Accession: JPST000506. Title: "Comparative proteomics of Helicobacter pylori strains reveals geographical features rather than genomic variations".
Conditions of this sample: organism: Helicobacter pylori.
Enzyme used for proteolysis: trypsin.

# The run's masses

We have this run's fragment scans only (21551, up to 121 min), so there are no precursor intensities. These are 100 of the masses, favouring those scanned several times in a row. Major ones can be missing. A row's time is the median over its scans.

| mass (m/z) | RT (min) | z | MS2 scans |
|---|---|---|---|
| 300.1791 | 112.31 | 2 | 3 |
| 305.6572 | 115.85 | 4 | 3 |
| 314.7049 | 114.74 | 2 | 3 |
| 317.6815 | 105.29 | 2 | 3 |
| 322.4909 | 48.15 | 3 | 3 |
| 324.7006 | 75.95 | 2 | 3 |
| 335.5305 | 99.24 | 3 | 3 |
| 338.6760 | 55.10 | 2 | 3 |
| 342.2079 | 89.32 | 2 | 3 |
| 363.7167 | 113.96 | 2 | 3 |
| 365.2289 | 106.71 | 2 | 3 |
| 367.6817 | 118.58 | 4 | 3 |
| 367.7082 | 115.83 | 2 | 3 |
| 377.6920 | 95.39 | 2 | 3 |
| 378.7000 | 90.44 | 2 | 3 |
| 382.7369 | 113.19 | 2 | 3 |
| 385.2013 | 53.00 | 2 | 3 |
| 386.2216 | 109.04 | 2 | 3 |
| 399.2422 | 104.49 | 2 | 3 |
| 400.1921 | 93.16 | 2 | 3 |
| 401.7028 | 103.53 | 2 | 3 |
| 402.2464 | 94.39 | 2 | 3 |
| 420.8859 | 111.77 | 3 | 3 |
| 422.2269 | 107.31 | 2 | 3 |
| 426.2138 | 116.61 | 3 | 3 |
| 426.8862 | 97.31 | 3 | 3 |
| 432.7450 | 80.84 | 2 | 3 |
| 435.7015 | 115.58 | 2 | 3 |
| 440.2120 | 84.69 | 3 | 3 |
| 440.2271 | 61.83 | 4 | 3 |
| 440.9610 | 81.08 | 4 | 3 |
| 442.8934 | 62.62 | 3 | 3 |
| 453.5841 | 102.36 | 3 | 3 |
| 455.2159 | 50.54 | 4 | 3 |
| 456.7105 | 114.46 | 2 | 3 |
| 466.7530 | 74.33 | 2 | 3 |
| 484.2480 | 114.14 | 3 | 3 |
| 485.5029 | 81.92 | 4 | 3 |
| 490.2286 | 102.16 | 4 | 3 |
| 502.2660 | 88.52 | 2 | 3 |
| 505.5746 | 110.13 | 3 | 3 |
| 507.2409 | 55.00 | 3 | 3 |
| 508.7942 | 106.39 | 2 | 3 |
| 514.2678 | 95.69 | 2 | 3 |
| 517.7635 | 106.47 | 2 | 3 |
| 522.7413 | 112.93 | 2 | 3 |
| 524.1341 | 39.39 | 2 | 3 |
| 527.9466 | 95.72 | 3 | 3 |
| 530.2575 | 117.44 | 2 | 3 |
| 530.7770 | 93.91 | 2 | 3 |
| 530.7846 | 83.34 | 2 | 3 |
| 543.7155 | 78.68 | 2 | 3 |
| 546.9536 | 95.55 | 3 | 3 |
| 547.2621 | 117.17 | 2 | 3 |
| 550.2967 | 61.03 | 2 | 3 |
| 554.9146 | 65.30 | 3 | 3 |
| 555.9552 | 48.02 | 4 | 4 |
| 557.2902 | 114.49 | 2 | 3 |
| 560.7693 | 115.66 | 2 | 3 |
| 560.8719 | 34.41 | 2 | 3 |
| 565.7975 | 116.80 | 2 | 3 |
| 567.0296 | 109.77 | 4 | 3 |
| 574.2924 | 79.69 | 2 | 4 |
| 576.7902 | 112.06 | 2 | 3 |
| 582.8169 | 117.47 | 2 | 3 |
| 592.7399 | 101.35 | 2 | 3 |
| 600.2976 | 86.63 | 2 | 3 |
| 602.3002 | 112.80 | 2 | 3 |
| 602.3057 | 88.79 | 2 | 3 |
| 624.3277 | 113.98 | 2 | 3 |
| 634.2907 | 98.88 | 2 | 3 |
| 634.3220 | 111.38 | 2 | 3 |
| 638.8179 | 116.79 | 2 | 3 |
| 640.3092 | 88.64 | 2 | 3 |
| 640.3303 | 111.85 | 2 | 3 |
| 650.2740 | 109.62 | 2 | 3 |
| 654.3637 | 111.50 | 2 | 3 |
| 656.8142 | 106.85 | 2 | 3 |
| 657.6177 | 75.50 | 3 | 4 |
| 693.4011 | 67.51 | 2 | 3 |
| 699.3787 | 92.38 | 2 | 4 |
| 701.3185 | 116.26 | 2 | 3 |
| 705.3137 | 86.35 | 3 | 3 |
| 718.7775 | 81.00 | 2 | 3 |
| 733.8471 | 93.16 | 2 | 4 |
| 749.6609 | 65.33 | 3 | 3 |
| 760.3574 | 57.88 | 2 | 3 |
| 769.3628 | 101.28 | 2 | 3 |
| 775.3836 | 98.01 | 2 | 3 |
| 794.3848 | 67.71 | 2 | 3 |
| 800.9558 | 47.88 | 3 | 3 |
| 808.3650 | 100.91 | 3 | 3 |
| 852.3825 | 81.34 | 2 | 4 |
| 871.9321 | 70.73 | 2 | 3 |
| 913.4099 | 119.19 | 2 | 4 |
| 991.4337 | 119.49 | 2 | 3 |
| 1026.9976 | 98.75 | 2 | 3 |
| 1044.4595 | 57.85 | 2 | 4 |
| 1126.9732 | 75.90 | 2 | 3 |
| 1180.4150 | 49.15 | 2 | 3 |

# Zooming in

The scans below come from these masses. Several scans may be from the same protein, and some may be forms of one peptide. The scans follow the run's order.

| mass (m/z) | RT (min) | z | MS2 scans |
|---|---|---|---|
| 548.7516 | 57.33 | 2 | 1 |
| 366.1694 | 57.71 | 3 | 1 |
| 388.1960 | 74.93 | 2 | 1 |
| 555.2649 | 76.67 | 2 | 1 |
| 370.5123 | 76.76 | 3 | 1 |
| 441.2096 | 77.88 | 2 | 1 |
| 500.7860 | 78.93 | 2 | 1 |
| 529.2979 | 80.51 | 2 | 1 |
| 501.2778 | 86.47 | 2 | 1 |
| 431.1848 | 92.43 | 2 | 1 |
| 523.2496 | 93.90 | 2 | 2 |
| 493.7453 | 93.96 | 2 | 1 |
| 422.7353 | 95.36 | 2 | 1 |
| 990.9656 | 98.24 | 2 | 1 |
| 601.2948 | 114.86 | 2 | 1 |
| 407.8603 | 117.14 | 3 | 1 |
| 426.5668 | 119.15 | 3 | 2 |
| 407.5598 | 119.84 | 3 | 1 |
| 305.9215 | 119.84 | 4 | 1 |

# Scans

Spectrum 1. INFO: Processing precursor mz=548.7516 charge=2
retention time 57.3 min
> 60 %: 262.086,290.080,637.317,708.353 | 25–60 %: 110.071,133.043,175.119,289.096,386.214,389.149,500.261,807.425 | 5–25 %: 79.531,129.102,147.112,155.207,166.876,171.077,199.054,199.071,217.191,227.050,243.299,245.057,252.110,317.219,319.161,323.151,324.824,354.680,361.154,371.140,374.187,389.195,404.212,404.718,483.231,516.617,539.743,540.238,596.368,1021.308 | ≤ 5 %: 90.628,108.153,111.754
Sequence: C(+57.02)EVAHNPNR
P(correct): 0.99
Lower-ranked matches: none in contention
Annotation: {"b2": 290.080, "y6": 708.353, "y5": 637.317, "a2": 262.086, "y4": 500.261, "y3": 386.214, "y7": 807.425, "b3": 389.149, "y1": 175.119, "a1": 133.043, "immonium H": 110.071, "parent-17^2+": 540.238, "y6^2+": 354.680, "y5^2+": 319.161, "y4-17": 483.231, "parent-18^2+": 539.743, "y7^2+": 404.212, "int. HN": 252.110, "a3": 361.154, "b3-18": 371.140}

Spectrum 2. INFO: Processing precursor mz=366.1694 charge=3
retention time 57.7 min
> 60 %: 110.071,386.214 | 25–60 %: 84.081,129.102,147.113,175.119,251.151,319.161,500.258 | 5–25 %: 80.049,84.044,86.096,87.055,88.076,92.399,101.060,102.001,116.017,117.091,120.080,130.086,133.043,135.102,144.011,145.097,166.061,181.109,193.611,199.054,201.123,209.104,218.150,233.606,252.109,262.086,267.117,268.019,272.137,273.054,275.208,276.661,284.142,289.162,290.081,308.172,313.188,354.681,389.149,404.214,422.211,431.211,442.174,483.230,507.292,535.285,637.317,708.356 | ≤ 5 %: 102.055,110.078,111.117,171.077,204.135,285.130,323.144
Same neutral mass as scan 1, in a different charge state and at about the same time. Recurring here: that scan's y1, y3, y4, y5, y5^2+, y6, y6^2+ and y7^2+.
Sequence: C(+57.02)EVAHNPNR
P(correct): 0.99
Lower-ranked matches: none in contention
Annotation: {"immonium H": 110.071, "y3": 386.214, "y4": 500.258, "y5^2+": 319.161, "y1": 175.119, "a1": 133.043, "int. AH": 209.104, "y6^2+": 354.681, "immonium N": 87.055, "b2": 290.081, "int. HN": 252.109, "b3": 389.149, "y3^2+": 193.611, "y4-17": 483.230, "y7^2+": 404.214, "a2": 262.086, "y6": 708.356, "y2": 289.162, "y5": 637.317, "immonium E-18": 84.044, "y2-17": 272.137, "int. AH-28": 181.109, "int. VAH": 308.172, "b4-18": 442.174, "int. AHN": 323.144, "immonium E": 102.055}

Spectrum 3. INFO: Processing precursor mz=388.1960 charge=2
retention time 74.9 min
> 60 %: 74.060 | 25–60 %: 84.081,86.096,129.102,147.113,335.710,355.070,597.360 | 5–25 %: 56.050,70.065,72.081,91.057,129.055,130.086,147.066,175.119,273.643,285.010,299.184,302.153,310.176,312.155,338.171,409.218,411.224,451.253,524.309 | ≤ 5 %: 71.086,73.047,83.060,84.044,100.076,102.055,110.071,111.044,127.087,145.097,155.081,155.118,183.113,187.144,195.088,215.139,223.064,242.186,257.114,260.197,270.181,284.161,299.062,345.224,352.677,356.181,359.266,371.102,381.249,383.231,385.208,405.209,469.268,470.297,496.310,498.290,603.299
Sequence: unknown

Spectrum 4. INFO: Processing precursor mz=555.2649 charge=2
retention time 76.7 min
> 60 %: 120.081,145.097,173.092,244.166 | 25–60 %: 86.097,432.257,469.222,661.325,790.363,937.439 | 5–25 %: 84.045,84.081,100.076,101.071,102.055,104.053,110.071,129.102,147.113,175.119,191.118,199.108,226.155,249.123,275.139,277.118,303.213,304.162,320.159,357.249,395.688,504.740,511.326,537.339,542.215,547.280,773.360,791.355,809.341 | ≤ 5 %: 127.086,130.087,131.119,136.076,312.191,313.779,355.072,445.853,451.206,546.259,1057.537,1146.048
Sequence: TAFENDERK
P(correct): 0.99
Lower-ranked matches: none in contention
Annotation: {"immonium F": 120.081, "a2": 145.097, "b2": 173.092, "y7^2+": 469.222, "y6": 790.363, "y5": 661.325, "y7": 937.439, "y3": 432.257, "int. FE": 277.118, "int. FE-28": 249.123, "y8^2+": 504.740, "y1-18": 129.102, "y1": 147.113, "immonium K-17": 84.081, "y2": 303.213, "b3": 320.159, "y6^2+": 395.688, "immonium E": 102.055, "y4": 547.280, "immonium E-18": 84.045, "parent-18^2+": 546.259, "y1-17": 130.087}

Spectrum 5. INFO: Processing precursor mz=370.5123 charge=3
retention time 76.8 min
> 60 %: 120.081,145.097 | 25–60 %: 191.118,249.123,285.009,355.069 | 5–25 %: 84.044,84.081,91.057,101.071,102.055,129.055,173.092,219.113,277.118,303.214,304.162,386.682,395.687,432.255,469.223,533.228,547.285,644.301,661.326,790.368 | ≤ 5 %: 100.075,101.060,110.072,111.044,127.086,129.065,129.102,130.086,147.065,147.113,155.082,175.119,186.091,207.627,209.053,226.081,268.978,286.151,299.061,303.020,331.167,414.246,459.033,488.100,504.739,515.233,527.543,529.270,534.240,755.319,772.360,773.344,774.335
Same neutral mass as scan 4, in a different charge state and at about the same time. Shared peaks include scan 4's y2, y3, y4, y5, y6, y6^2+, y7^2+ and y8^2+.
Sequence: TAFENDERK
P(correct): 0.99
Lower-ranked matches: none in contention
Annotation: {"immonium F": 120.081, "a2": 145.097, "int. FE-28": 249.123, "int. AF-28": 191.118, "y5": 661.326, "y3": 432.255, "immonium E-18": 84.044, "y6": 790.368, "b2": 173.092, "int. FE": 277.118, "y7^2+": 469.223, "y6-18^2+": 386.682, "immonium K-17": 84.081, "immonium E": 102.055, "y5-17": 644.301, "int. AF": 219.113, "y6^2+": 395.687, "y2": 303.214, "y4": 547.285, "y6-17": 773.344, "y1-17": 130.086, "y3-18^2+": 207.627, "y1-18": 129.102, "y1": 147.113, "y8^2+": 504.739, "int. ER": 286.151, "y4-18": 529.270, "y6-18": 772.360, "y5^2+": 331.167, "y3-18": 414.246, "b2-18": 155.082}

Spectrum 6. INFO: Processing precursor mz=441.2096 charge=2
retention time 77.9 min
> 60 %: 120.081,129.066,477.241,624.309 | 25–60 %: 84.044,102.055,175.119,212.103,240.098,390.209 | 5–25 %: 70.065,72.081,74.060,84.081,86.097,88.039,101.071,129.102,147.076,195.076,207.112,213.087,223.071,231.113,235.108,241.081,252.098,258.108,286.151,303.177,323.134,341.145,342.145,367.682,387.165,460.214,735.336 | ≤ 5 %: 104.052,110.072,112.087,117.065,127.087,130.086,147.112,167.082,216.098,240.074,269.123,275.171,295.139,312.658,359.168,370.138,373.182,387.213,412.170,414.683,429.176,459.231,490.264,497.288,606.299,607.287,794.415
Sequence: EQFSSQR
P(correct): 0.95
Lower-ranked matches: none in contention
Annotation: {"immonium F": 120.081, "y5": 624.309, "y4": 477.241, "b2-18": 240.098, "immonium E-18": 84.044, "y3": 390.209, "a1": 102.055, "y1": 175.119, "y2": 303.177, "b2": 258.108, "b2-17": 241.081, "int. FS-28": 207.112, "b3-18": 387.165, "y6-18^2+": 367.682, "y4-17": 460.214, "int. FS": 235.108, "y2-17": 286.151, "immonium Q": 101.071, "y6-17": 735.336, "y5-18": 606.299, "y4-18": 459.231, "y5-17": 607.287, "y3-17": 373.182, "immonium R-17": 112.087, "y5^2+": 312.658, "int. SQ": 216.098}

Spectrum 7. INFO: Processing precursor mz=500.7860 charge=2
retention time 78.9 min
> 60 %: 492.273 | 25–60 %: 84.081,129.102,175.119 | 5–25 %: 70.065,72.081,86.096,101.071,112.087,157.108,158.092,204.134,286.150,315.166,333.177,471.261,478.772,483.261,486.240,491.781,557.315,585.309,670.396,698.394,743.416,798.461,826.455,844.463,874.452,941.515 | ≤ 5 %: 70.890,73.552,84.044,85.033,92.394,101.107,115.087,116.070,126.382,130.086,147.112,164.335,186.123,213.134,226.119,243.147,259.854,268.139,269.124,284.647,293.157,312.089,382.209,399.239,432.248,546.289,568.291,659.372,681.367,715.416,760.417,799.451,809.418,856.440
Sequence: RTNNVLQR
P(correct): 0.99
Lower-ranked matches: none in contention
Annotation: {"parent-17^2+": 492.273, "y1": 175.119, "b6": 698.394, "b7": 826.455, "y7": 844.463, "immonium R-17": 112.087, "b5": 585.309, "parent-18^2+": 491.781, "b4": 486.240, "immonium L/I": 86.096, "y2-17": 286.150, "y1-18": 157.108, "immonium Q": 101.071, "y1-17": 158.092, "immonium V": 72.081, "a6": 670.396, "y6": 743.416, "a7": 798.461, "a5": 557.315, "immonium Q-17": 84.044, "b6-17": 681.367, "b7-17": 809.418, "b5^2+": 293.157, "b5-17^2+": 284.647, "y3-17": 399.239}
Probably co-isolated: KNTLNVEGK, charge 2, m/z 501.78; its peaks: y1 147.112, y2 204.134, b2 243.147, y3 333.177, y4 432.248, y5 546.289, y6 659.372, y7 760.417

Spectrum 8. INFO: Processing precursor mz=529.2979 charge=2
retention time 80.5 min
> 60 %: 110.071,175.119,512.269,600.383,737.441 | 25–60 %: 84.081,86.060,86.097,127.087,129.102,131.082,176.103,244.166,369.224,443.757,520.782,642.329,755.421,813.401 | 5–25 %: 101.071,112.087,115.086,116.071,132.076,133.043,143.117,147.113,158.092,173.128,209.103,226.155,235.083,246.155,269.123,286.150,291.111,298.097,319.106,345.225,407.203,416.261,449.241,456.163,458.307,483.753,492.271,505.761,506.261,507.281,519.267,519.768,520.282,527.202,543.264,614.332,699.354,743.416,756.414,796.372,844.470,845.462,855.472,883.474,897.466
Against scan 7, this peptide measures about 57.02 Da heavier. Recurring here: that scan's y1, y6 and y7. Shifted by that mass: scan 7's b4 to 543.264, b5 to 642.329, b6 to 755.421, b7 to 883.474.
Sequence: (+57.02)-RTNNVLQR
P(correct): 0.55
Lower-ranked matches: none in contention
Annotation: {"y1": 175.119, "parent-17^2+": 520.782, "immonium L/I": 86.097, "b5": 642.329, "b6": 755.421, "b4": 543.264, "y7": 844.470, "b7": 883.474, "y2-17": 286.150, "a5": 614.332, "immonium Q": 101.071, "y1-17": 158.092, "immonium R-17": 112.087, "y6": 743.416, "y3": 416.261}

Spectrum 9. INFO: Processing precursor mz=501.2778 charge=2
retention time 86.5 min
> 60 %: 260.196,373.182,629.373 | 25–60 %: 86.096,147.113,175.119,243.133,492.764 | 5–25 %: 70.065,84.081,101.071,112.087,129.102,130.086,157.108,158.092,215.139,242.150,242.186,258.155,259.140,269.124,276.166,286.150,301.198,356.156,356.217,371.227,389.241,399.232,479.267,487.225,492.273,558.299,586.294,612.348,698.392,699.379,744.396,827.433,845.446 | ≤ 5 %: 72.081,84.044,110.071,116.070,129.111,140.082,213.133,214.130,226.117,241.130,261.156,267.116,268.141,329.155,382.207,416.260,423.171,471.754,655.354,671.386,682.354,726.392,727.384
Compared with scan 7, the neutral mass is about 0.98 Da heavier. Recurring here: that scan's y1. Moved by the same mass: scan 7's b4 to 487.225, b5 to 586.294, b6 to 699.379, b7 to 827.433, y6 to 744.396.
Sequence: RTN(+0.98)NVLQR
P(correct): 0.99
Lower-ranked matches: none in contention
Annotation: {"b3": 373.182, "y5": 629.373, "parent-17^2+": 492.764, "y1": 175.119, "immonium L/I": 86.096, "y6": 744.396, "b2": 258.155, "b6": 699.379, "parent-18^2+": 492.273, "b5": 586.294, "b3-17": 356.156, "immonium R-17": 112.087, "y2-17": 286.150, "b7": 827.433, "y7": 845.446, "y1-18": 157.108, "b4": 487.225, "y1-17": 158.092, "immonium Q": 101.071, "a5": 558.299, "y5-17": 612.348, "int. LQ": 242.150, "y3-17": 399.232, "immonium V": 72.081, "a6": 671.386, "immonium Q-17": 84.044, "y3": 416.260, "b2-17": 241.130, "a1": 129.111, "b6-17": 682.354}

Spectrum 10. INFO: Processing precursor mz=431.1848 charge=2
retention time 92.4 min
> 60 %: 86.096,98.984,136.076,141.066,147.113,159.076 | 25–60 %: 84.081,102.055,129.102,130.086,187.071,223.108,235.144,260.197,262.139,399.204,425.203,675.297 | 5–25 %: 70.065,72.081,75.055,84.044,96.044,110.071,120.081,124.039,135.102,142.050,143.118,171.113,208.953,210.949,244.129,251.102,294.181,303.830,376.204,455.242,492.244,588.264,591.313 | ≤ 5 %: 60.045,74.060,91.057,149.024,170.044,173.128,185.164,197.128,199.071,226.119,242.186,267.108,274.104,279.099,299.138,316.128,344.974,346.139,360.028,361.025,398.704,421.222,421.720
Sequence: GESYYDK
P(correct): 0.85
Lower-ranked matches: none in contention
Annotation: {"immonium Y": 136.076, "a2": 159.076, "y1": 147.113, "b2": 187.071, "y2": 262.139, "y1-18": 129.102, "y3": 425.203, "y5": 675.297, "immonium K-17": 84.081, "immonium E": 102.055, "y1-17": 130.086, "immonium E-18": 84.044, "y4": 588.264, "y2-18": 244.129, "immonium S": 60.045, "b3": 274.104}

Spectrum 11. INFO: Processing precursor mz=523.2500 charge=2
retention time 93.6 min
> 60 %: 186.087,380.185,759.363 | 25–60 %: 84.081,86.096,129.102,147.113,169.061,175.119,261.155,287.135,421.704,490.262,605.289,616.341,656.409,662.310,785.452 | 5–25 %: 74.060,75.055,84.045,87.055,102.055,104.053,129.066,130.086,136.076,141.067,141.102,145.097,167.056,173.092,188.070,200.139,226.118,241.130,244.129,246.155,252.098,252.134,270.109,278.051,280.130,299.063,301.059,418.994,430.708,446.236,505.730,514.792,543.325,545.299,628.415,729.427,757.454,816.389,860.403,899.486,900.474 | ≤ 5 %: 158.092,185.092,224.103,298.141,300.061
Sequence: GQTPGN(+0.98)SIDR
P(correct): 0.99
Lower-ranked matches: none in contention
Annotation: {"b2": 186.087, "y7": 759.363, "y7^2+": 380.185, "y4": 490.262, "y6": 662.310, "y1": 175.119, "b2-17": 169.061, "immonium L/I": 86.096, "b3": 287.135, "y5": 605.289, "y8-18^2+": 421.704, "b3-17": 270.109, "y8": 860.403, "immonium Q-17": 84.045, "immonium T": 74.060, "y8^2+": 430.708, "a2": 158.092}

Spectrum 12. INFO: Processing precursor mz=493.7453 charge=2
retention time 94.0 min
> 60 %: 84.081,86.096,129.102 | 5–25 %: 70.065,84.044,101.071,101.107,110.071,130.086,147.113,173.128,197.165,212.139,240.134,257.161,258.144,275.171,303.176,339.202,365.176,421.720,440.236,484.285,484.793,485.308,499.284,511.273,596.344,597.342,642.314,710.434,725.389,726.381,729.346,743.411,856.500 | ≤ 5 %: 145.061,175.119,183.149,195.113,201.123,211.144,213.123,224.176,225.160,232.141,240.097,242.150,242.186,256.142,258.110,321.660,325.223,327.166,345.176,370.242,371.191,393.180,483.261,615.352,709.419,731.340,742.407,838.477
Sequence: GSISMAHAGR
P(correct): 0.50
Lower-ranked matches: GSLSMAHAGR [0.50]
The sequence fits with Ile and with Leu.
Annotation (first sequence): {"immonium L/I": 86.096, "y7": 729.346, "y4": 440.236, "y5": 511.273, "b3": 258.144, "b3-18": 240.134, "y6": 642.314, "y7^2+": 365.176, "y3": 303.176, "immonium H": 110.071, "y8^2+": 421.720, "b4": 345.176, "b2": 145.061, "y2": 232.141, "y1": 175.119, "b4-18": 327.166, "y6^2+": 321.660, "y5^2+": 256.142}

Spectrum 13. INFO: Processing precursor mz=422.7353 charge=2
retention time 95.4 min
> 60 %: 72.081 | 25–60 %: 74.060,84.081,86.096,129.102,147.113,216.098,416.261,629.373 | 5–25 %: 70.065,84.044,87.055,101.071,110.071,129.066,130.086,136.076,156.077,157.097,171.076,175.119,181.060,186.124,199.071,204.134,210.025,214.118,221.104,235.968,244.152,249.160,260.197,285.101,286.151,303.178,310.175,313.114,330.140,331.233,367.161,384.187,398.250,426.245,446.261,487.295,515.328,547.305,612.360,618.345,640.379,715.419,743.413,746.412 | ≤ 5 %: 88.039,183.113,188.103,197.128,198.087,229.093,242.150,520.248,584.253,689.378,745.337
Compared with scan 7, the neutral mass is about 156.10 Da lighter. Recurring here: scan 7's y1 and y6. Shifted by that mass: scan 7's b4 to 330.140 (b3 here).
Sequence: TNNVLQR
P(correct): 0.99
Lower-ranked matches: none in contention
Annotation: {"immonium V": 72.081, "a1": 74.060, "immonium L/I": 86.096, "y3": 416.261, "b2": 216.098, "y5": 629.373, "y1": 175.119, "y2": 303.178, "y4": 515.328, "immonium Q": 101.071, "immonium Q-17": 84.044, "b3": 330.140, "immonium N": 87.055, "int. NV-28": 186.124, "b2-17": 199.071, "y2-17": 286.151, "b3-17": 313.114, "y3-18": 398.250, "int. NV": 214.118, "y6": 743.413, "b2-18": 198.087, "int. LQ": 242.150, "a2": 188.103, "int. NN": 229.093}

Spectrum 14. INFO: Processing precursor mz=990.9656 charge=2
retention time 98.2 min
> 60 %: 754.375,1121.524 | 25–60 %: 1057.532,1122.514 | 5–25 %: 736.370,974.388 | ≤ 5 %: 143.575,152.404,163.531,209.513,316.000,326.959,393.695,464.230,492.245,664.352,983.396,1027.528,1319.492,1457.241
Sequence: none found

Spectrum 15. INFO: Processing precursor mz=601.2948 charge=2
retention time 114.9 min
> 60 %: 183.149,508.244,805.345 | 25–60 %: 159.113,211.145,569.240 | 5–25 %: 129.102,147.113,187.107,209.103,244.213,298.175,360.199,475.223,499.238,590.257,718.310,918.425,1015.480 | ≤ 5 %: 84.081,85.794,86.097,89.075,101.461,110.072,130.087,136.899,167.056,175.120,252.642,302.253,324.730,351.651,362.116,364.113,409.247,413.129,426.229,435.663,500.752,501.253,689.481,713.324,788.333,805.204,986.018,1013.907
Sequence: SVPLSQN(+0.98)DGQR
P(correct): 0.99
Lower-ranked matches: none in contention
Annotation: {"y9^2+": 508.244, "y7": 805.345, "int. PL-28": 183.149, "a2": 159.113, "int. PL": 211.145, "y3": 360.199, "y8": 918.425, "y9": 1015.480, "y5": 590.257, "y4": 475.223, "y9-18^2+": 499.238, "y6": 718.310, "int. PLS": 298.175, "b2": 187.107, "y1": 175.120, "immonium L/I": 86.097}

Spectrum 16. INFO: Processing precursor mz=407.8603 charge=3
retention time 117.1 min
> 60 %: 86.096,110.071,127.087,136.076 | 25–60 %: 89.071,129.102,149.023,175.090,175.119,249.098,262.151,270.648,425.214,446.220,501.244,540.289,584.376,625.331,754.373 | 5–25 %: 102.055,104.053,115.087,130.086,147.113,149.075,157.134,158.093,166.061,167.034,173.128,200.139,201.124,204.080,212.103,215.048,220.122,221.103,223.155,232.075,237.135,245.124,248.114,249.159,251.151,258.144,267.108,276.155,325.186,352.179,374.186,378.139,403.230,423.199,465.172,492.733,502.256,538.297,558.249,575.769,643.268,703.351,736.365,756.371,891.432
Sequence: AMQHESLYSR
P(correct): 0.99
Lower-ranked matches: none in contention
Annotation: {"immonium H": 110.071, "immonium L/I": 86.096, "immonium Y": 136.076, "y6": 754.373, "y3": 425.214, "a2": 175.090, "int. HE-18": 249.098, "y5": 625.331, "y1": 175.119, "y8-18^2+": 501.244, "y7^2+": 446.220, "y2": 262.151, "immonium M": 104.053, "y4": 538.297, "y7": 891.432, "y6-18": 736.365, "y2-17": 245.124, "int. HE": 267.108, "int. SL-28": 173.128, "int. SL": 201.124, "y1-17": 158.093, "immonium E": 102.055, "y9^2+": 575.769}

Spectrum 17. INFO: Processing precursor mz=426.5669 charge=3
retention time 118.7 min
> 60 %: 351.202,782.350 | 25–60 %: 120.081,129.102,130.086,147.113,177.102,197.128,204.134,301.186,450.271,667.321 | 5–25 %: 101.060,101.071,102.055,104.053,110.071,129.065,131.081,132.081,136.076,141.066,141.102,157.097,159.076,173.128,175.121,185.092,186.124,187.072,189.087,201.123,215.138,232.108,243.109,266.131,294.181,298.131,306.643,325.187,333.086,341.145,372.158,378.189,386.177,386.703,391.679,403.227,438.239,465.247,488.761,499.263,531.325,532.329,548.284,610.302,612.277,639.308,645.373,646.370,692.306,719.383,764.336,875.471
Sequence: TTVTGVEM(+57.02)VRK
P(correct): 0.25
Lower-ranked matches: TTVTGVE(+57.02)MVRK [0.10]
These differ only in where the modification sits.
Annotation (first sequence): {"y1-17": 130.086, "y1": 147.113, "y1-18": 129.102, "immonium M": 104.053, "y5": 719.383, "y8^2+": 488.761, "b2-18": 185.092, "immonium E": 102.055, "y7": 875.471, "y7^2+": 438.239}

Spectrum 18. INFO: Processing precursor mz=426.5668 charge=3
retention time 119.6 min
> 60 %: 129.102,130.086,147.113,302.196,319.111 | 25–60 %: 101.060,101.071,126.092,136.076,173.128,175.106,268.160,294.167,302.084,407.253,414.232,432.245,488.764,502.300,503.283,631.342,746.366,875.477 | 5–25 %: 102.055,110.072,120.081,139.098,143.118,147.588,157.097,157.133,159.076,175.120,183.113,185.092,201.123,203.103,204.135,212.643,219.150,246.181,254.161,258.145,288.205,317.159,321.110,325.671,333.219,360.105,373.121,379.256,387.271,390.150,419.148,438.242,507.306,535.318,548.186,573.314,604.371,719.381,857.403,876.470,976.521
Sequence: TTVTGVEM(+57.02)VRK
P(correct): 0.60
Lower-ranked matches: TTVTGVE(+57.02)MVRK [0.10]
These differ only in where the modification sits.
Annotation (first sequence): {"y1": 147.113, "y1-17": 130.086, "y1-18": 129.102, "y8^2+": 488.764, "a2": 175.106, "y7": 875.477, "y7^2+": 438.242, "y5": 719.381, "b2-18": 185.092, "b2": 203.103, "immonium E": 102.055, "int. VTG": 258.145, "y8": 976.521, "y4-17": 573.314}

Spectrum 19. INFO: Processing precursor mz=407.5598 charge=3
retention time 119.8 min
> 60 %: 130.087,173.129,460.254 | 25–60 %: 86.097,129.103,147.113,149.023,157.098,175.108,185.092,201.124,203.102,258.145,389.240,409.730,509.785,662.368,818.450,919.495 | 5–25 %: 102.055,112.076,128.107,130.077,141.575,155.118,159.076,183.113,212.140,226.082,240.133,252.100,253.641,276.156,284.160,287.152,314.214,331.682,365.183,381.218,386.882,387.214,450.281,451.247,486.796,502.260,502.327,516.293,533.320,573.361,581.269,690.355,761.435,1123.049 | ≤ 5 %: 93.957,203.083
Sequence: TTVTGVEMVRK
P(correct): 0.99
Lower-ranked matches: none in contention
Annotation: {"y1-17": 130.087, "y8^2+": 460.254, "int. TV-28": 173.129, "a2": 175.108, "y5": 662.368, "int. TV": 201.124, "y1-18": 129.103, "int. GV": 157.098, "y7": 818.450, "y7^2+": 409.730, "b2": 203.102, "b2-18": 185.092, "y1": 147.113, "int. VTG": 258.145, "y8": 919.495, "y9^2+": 509.785, "int. TV-18": 183.113, "int. VTG-18": 240.133, "int. MVR": 387.214, "int. TG": 159.076, "y4-17": 516.293, "immonium E": 102.055, "y6": 761.435, "y8-18^2+": 451.247, "y6^2+": 381.218, "y4": 533.320, "y5^2+": 331.682, "b3-18": 284.160}

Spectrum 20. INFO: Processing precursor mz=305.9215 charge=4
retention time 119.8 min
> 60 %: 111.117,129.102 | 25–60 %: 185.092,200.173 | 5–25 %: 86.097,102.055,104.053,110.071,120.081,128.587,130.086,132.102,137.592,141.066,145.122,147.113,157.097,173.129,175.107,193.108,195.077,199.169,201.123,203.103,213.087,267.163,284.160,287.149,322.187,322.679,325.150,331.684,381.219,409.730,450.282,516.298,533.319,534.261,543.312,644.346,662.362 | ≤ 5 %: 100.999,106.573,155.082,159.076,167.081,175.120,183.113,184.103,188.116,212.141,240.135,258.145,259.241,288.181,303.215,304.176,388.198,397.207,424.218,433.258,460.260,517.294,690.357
Same neutral mass as scan 19, at another charge and at about the same time. Recurring here: scan 19's b2, y1, y4, y5, y5^2+, y6^2+, y7^2+ and y8^2+.
Sequence: TTVTGVEMVRK
P(correct): 0.99
Lower-ranked matches: none in contention
Annotation: {"y1-18": 129.102, "b2-18": 185.092, "y5": 662.362, "y5-18^2+": 322.679, "b2": 203.103, "y1-17": 130.086, "b3-18": 284.160, "y7^2+": 409.730, "y4-17": 516.298, "y4^2+": 267.163, "immonium E": 102.055, "y1": 147.113, "y6^2+": 381.219, "y5^2+": 331.684, "a2": 175.107, "immonium M": 104.053, "y4": 533.319, "y5-18": 644.346, "y2": 303.215, "int. VTG-18": 240.135, "int. VTG": 258.145, "y8^2+": 460.260}

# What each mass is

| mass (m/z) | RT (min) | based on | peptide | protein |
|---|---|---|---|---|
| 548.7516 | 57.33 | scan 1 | C(+57.02)EVAHNPNR | Peptidyl-prolyl cis-trans isomerase (A0A221J901) |
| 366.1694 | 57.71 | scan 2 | C(+57.02)EVAHNPNR | Peptidyl-prolyl cis-trans isomerase (A0A221J901) |
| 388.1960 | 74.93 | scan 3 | unknown | - |
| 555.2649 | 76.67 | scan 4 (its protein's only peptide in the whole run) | TAFENDERK | SDR family oxidoreductase (A0ABD6HJP2) (rests on one peptide) |
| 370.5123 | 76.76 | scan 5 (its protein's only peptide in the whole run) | TAFENDERK | SDR family oxidoreductase (A0ABD6HJP2) (rests on one peptide) |
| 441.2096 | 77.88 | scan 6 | EQFSSQR | gyrA |
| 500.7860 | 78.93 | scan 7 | RTNNVLQR | Lipoprotein (A0A7K1NZE9) |
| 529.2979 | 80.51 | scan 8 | (+57.02)-RTNNVLQR (uncertain) | Lipoprotein (A0A7K1NZE9), if the peptide is right |
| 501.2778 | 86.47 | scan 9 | RTN(+0.98)NVLQR | Lipoprotein (A0A7K1NZE9) |
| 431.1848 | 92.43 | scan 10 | GESYYDK | ftsY |
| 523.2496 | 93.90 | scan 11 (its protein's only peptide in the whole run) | GQTPGN(+0.98)SIDR | HNH endonuclease (A0A438PSP5) (rests on one peptide) |
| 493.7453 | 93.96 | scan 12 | GSISMAHAGR (I or L uncertain) | Peptidyl-prolyl cis-trans isomerase (A0A221J901) |
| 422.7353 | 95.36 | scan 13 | TNNVLQR | Lipoprotein (A0A7K1NZE9) |
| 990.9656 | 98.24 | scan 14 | unknown | - |
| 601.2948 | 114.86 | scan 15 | SVPLSQN(+0.98)DGQR | a variant or close relative of ureF |
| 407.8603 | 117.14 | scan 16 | AMQHESLYSR | ureF |
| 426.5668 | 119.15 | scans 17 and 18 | TTVTGVEM(+57.02)VRK (uncertain) | a variant or close relative of tuf, if the peptide is right |
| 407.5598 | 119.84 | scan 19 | TTVTGVEMVRK | a variant or close relative of tuf |
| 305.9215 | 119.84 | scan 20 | TTVTGVEMVRK | a variant or close relative of tuf |

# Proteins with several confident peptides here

- Scans 1, 2 and 12: 2 peptides of Peptidyl-prolyl cis-trans isomerase (F7218_03255, A0A221J901). These scans cover residues 88-96 and 100-109 of its 163 residues.
- Scans 7, 9 and 13: 2 peptides of Lipoprotein (F7218_02860, A0A7K1NZE9). These scans cover residues 91-98 of its 114 residues. Scan 8 may belong here too.
- Scans 15 and 16: 2 peptides of Urease accessory protein UreF (ureF, A0ABD6QUR5) or of its close relatives.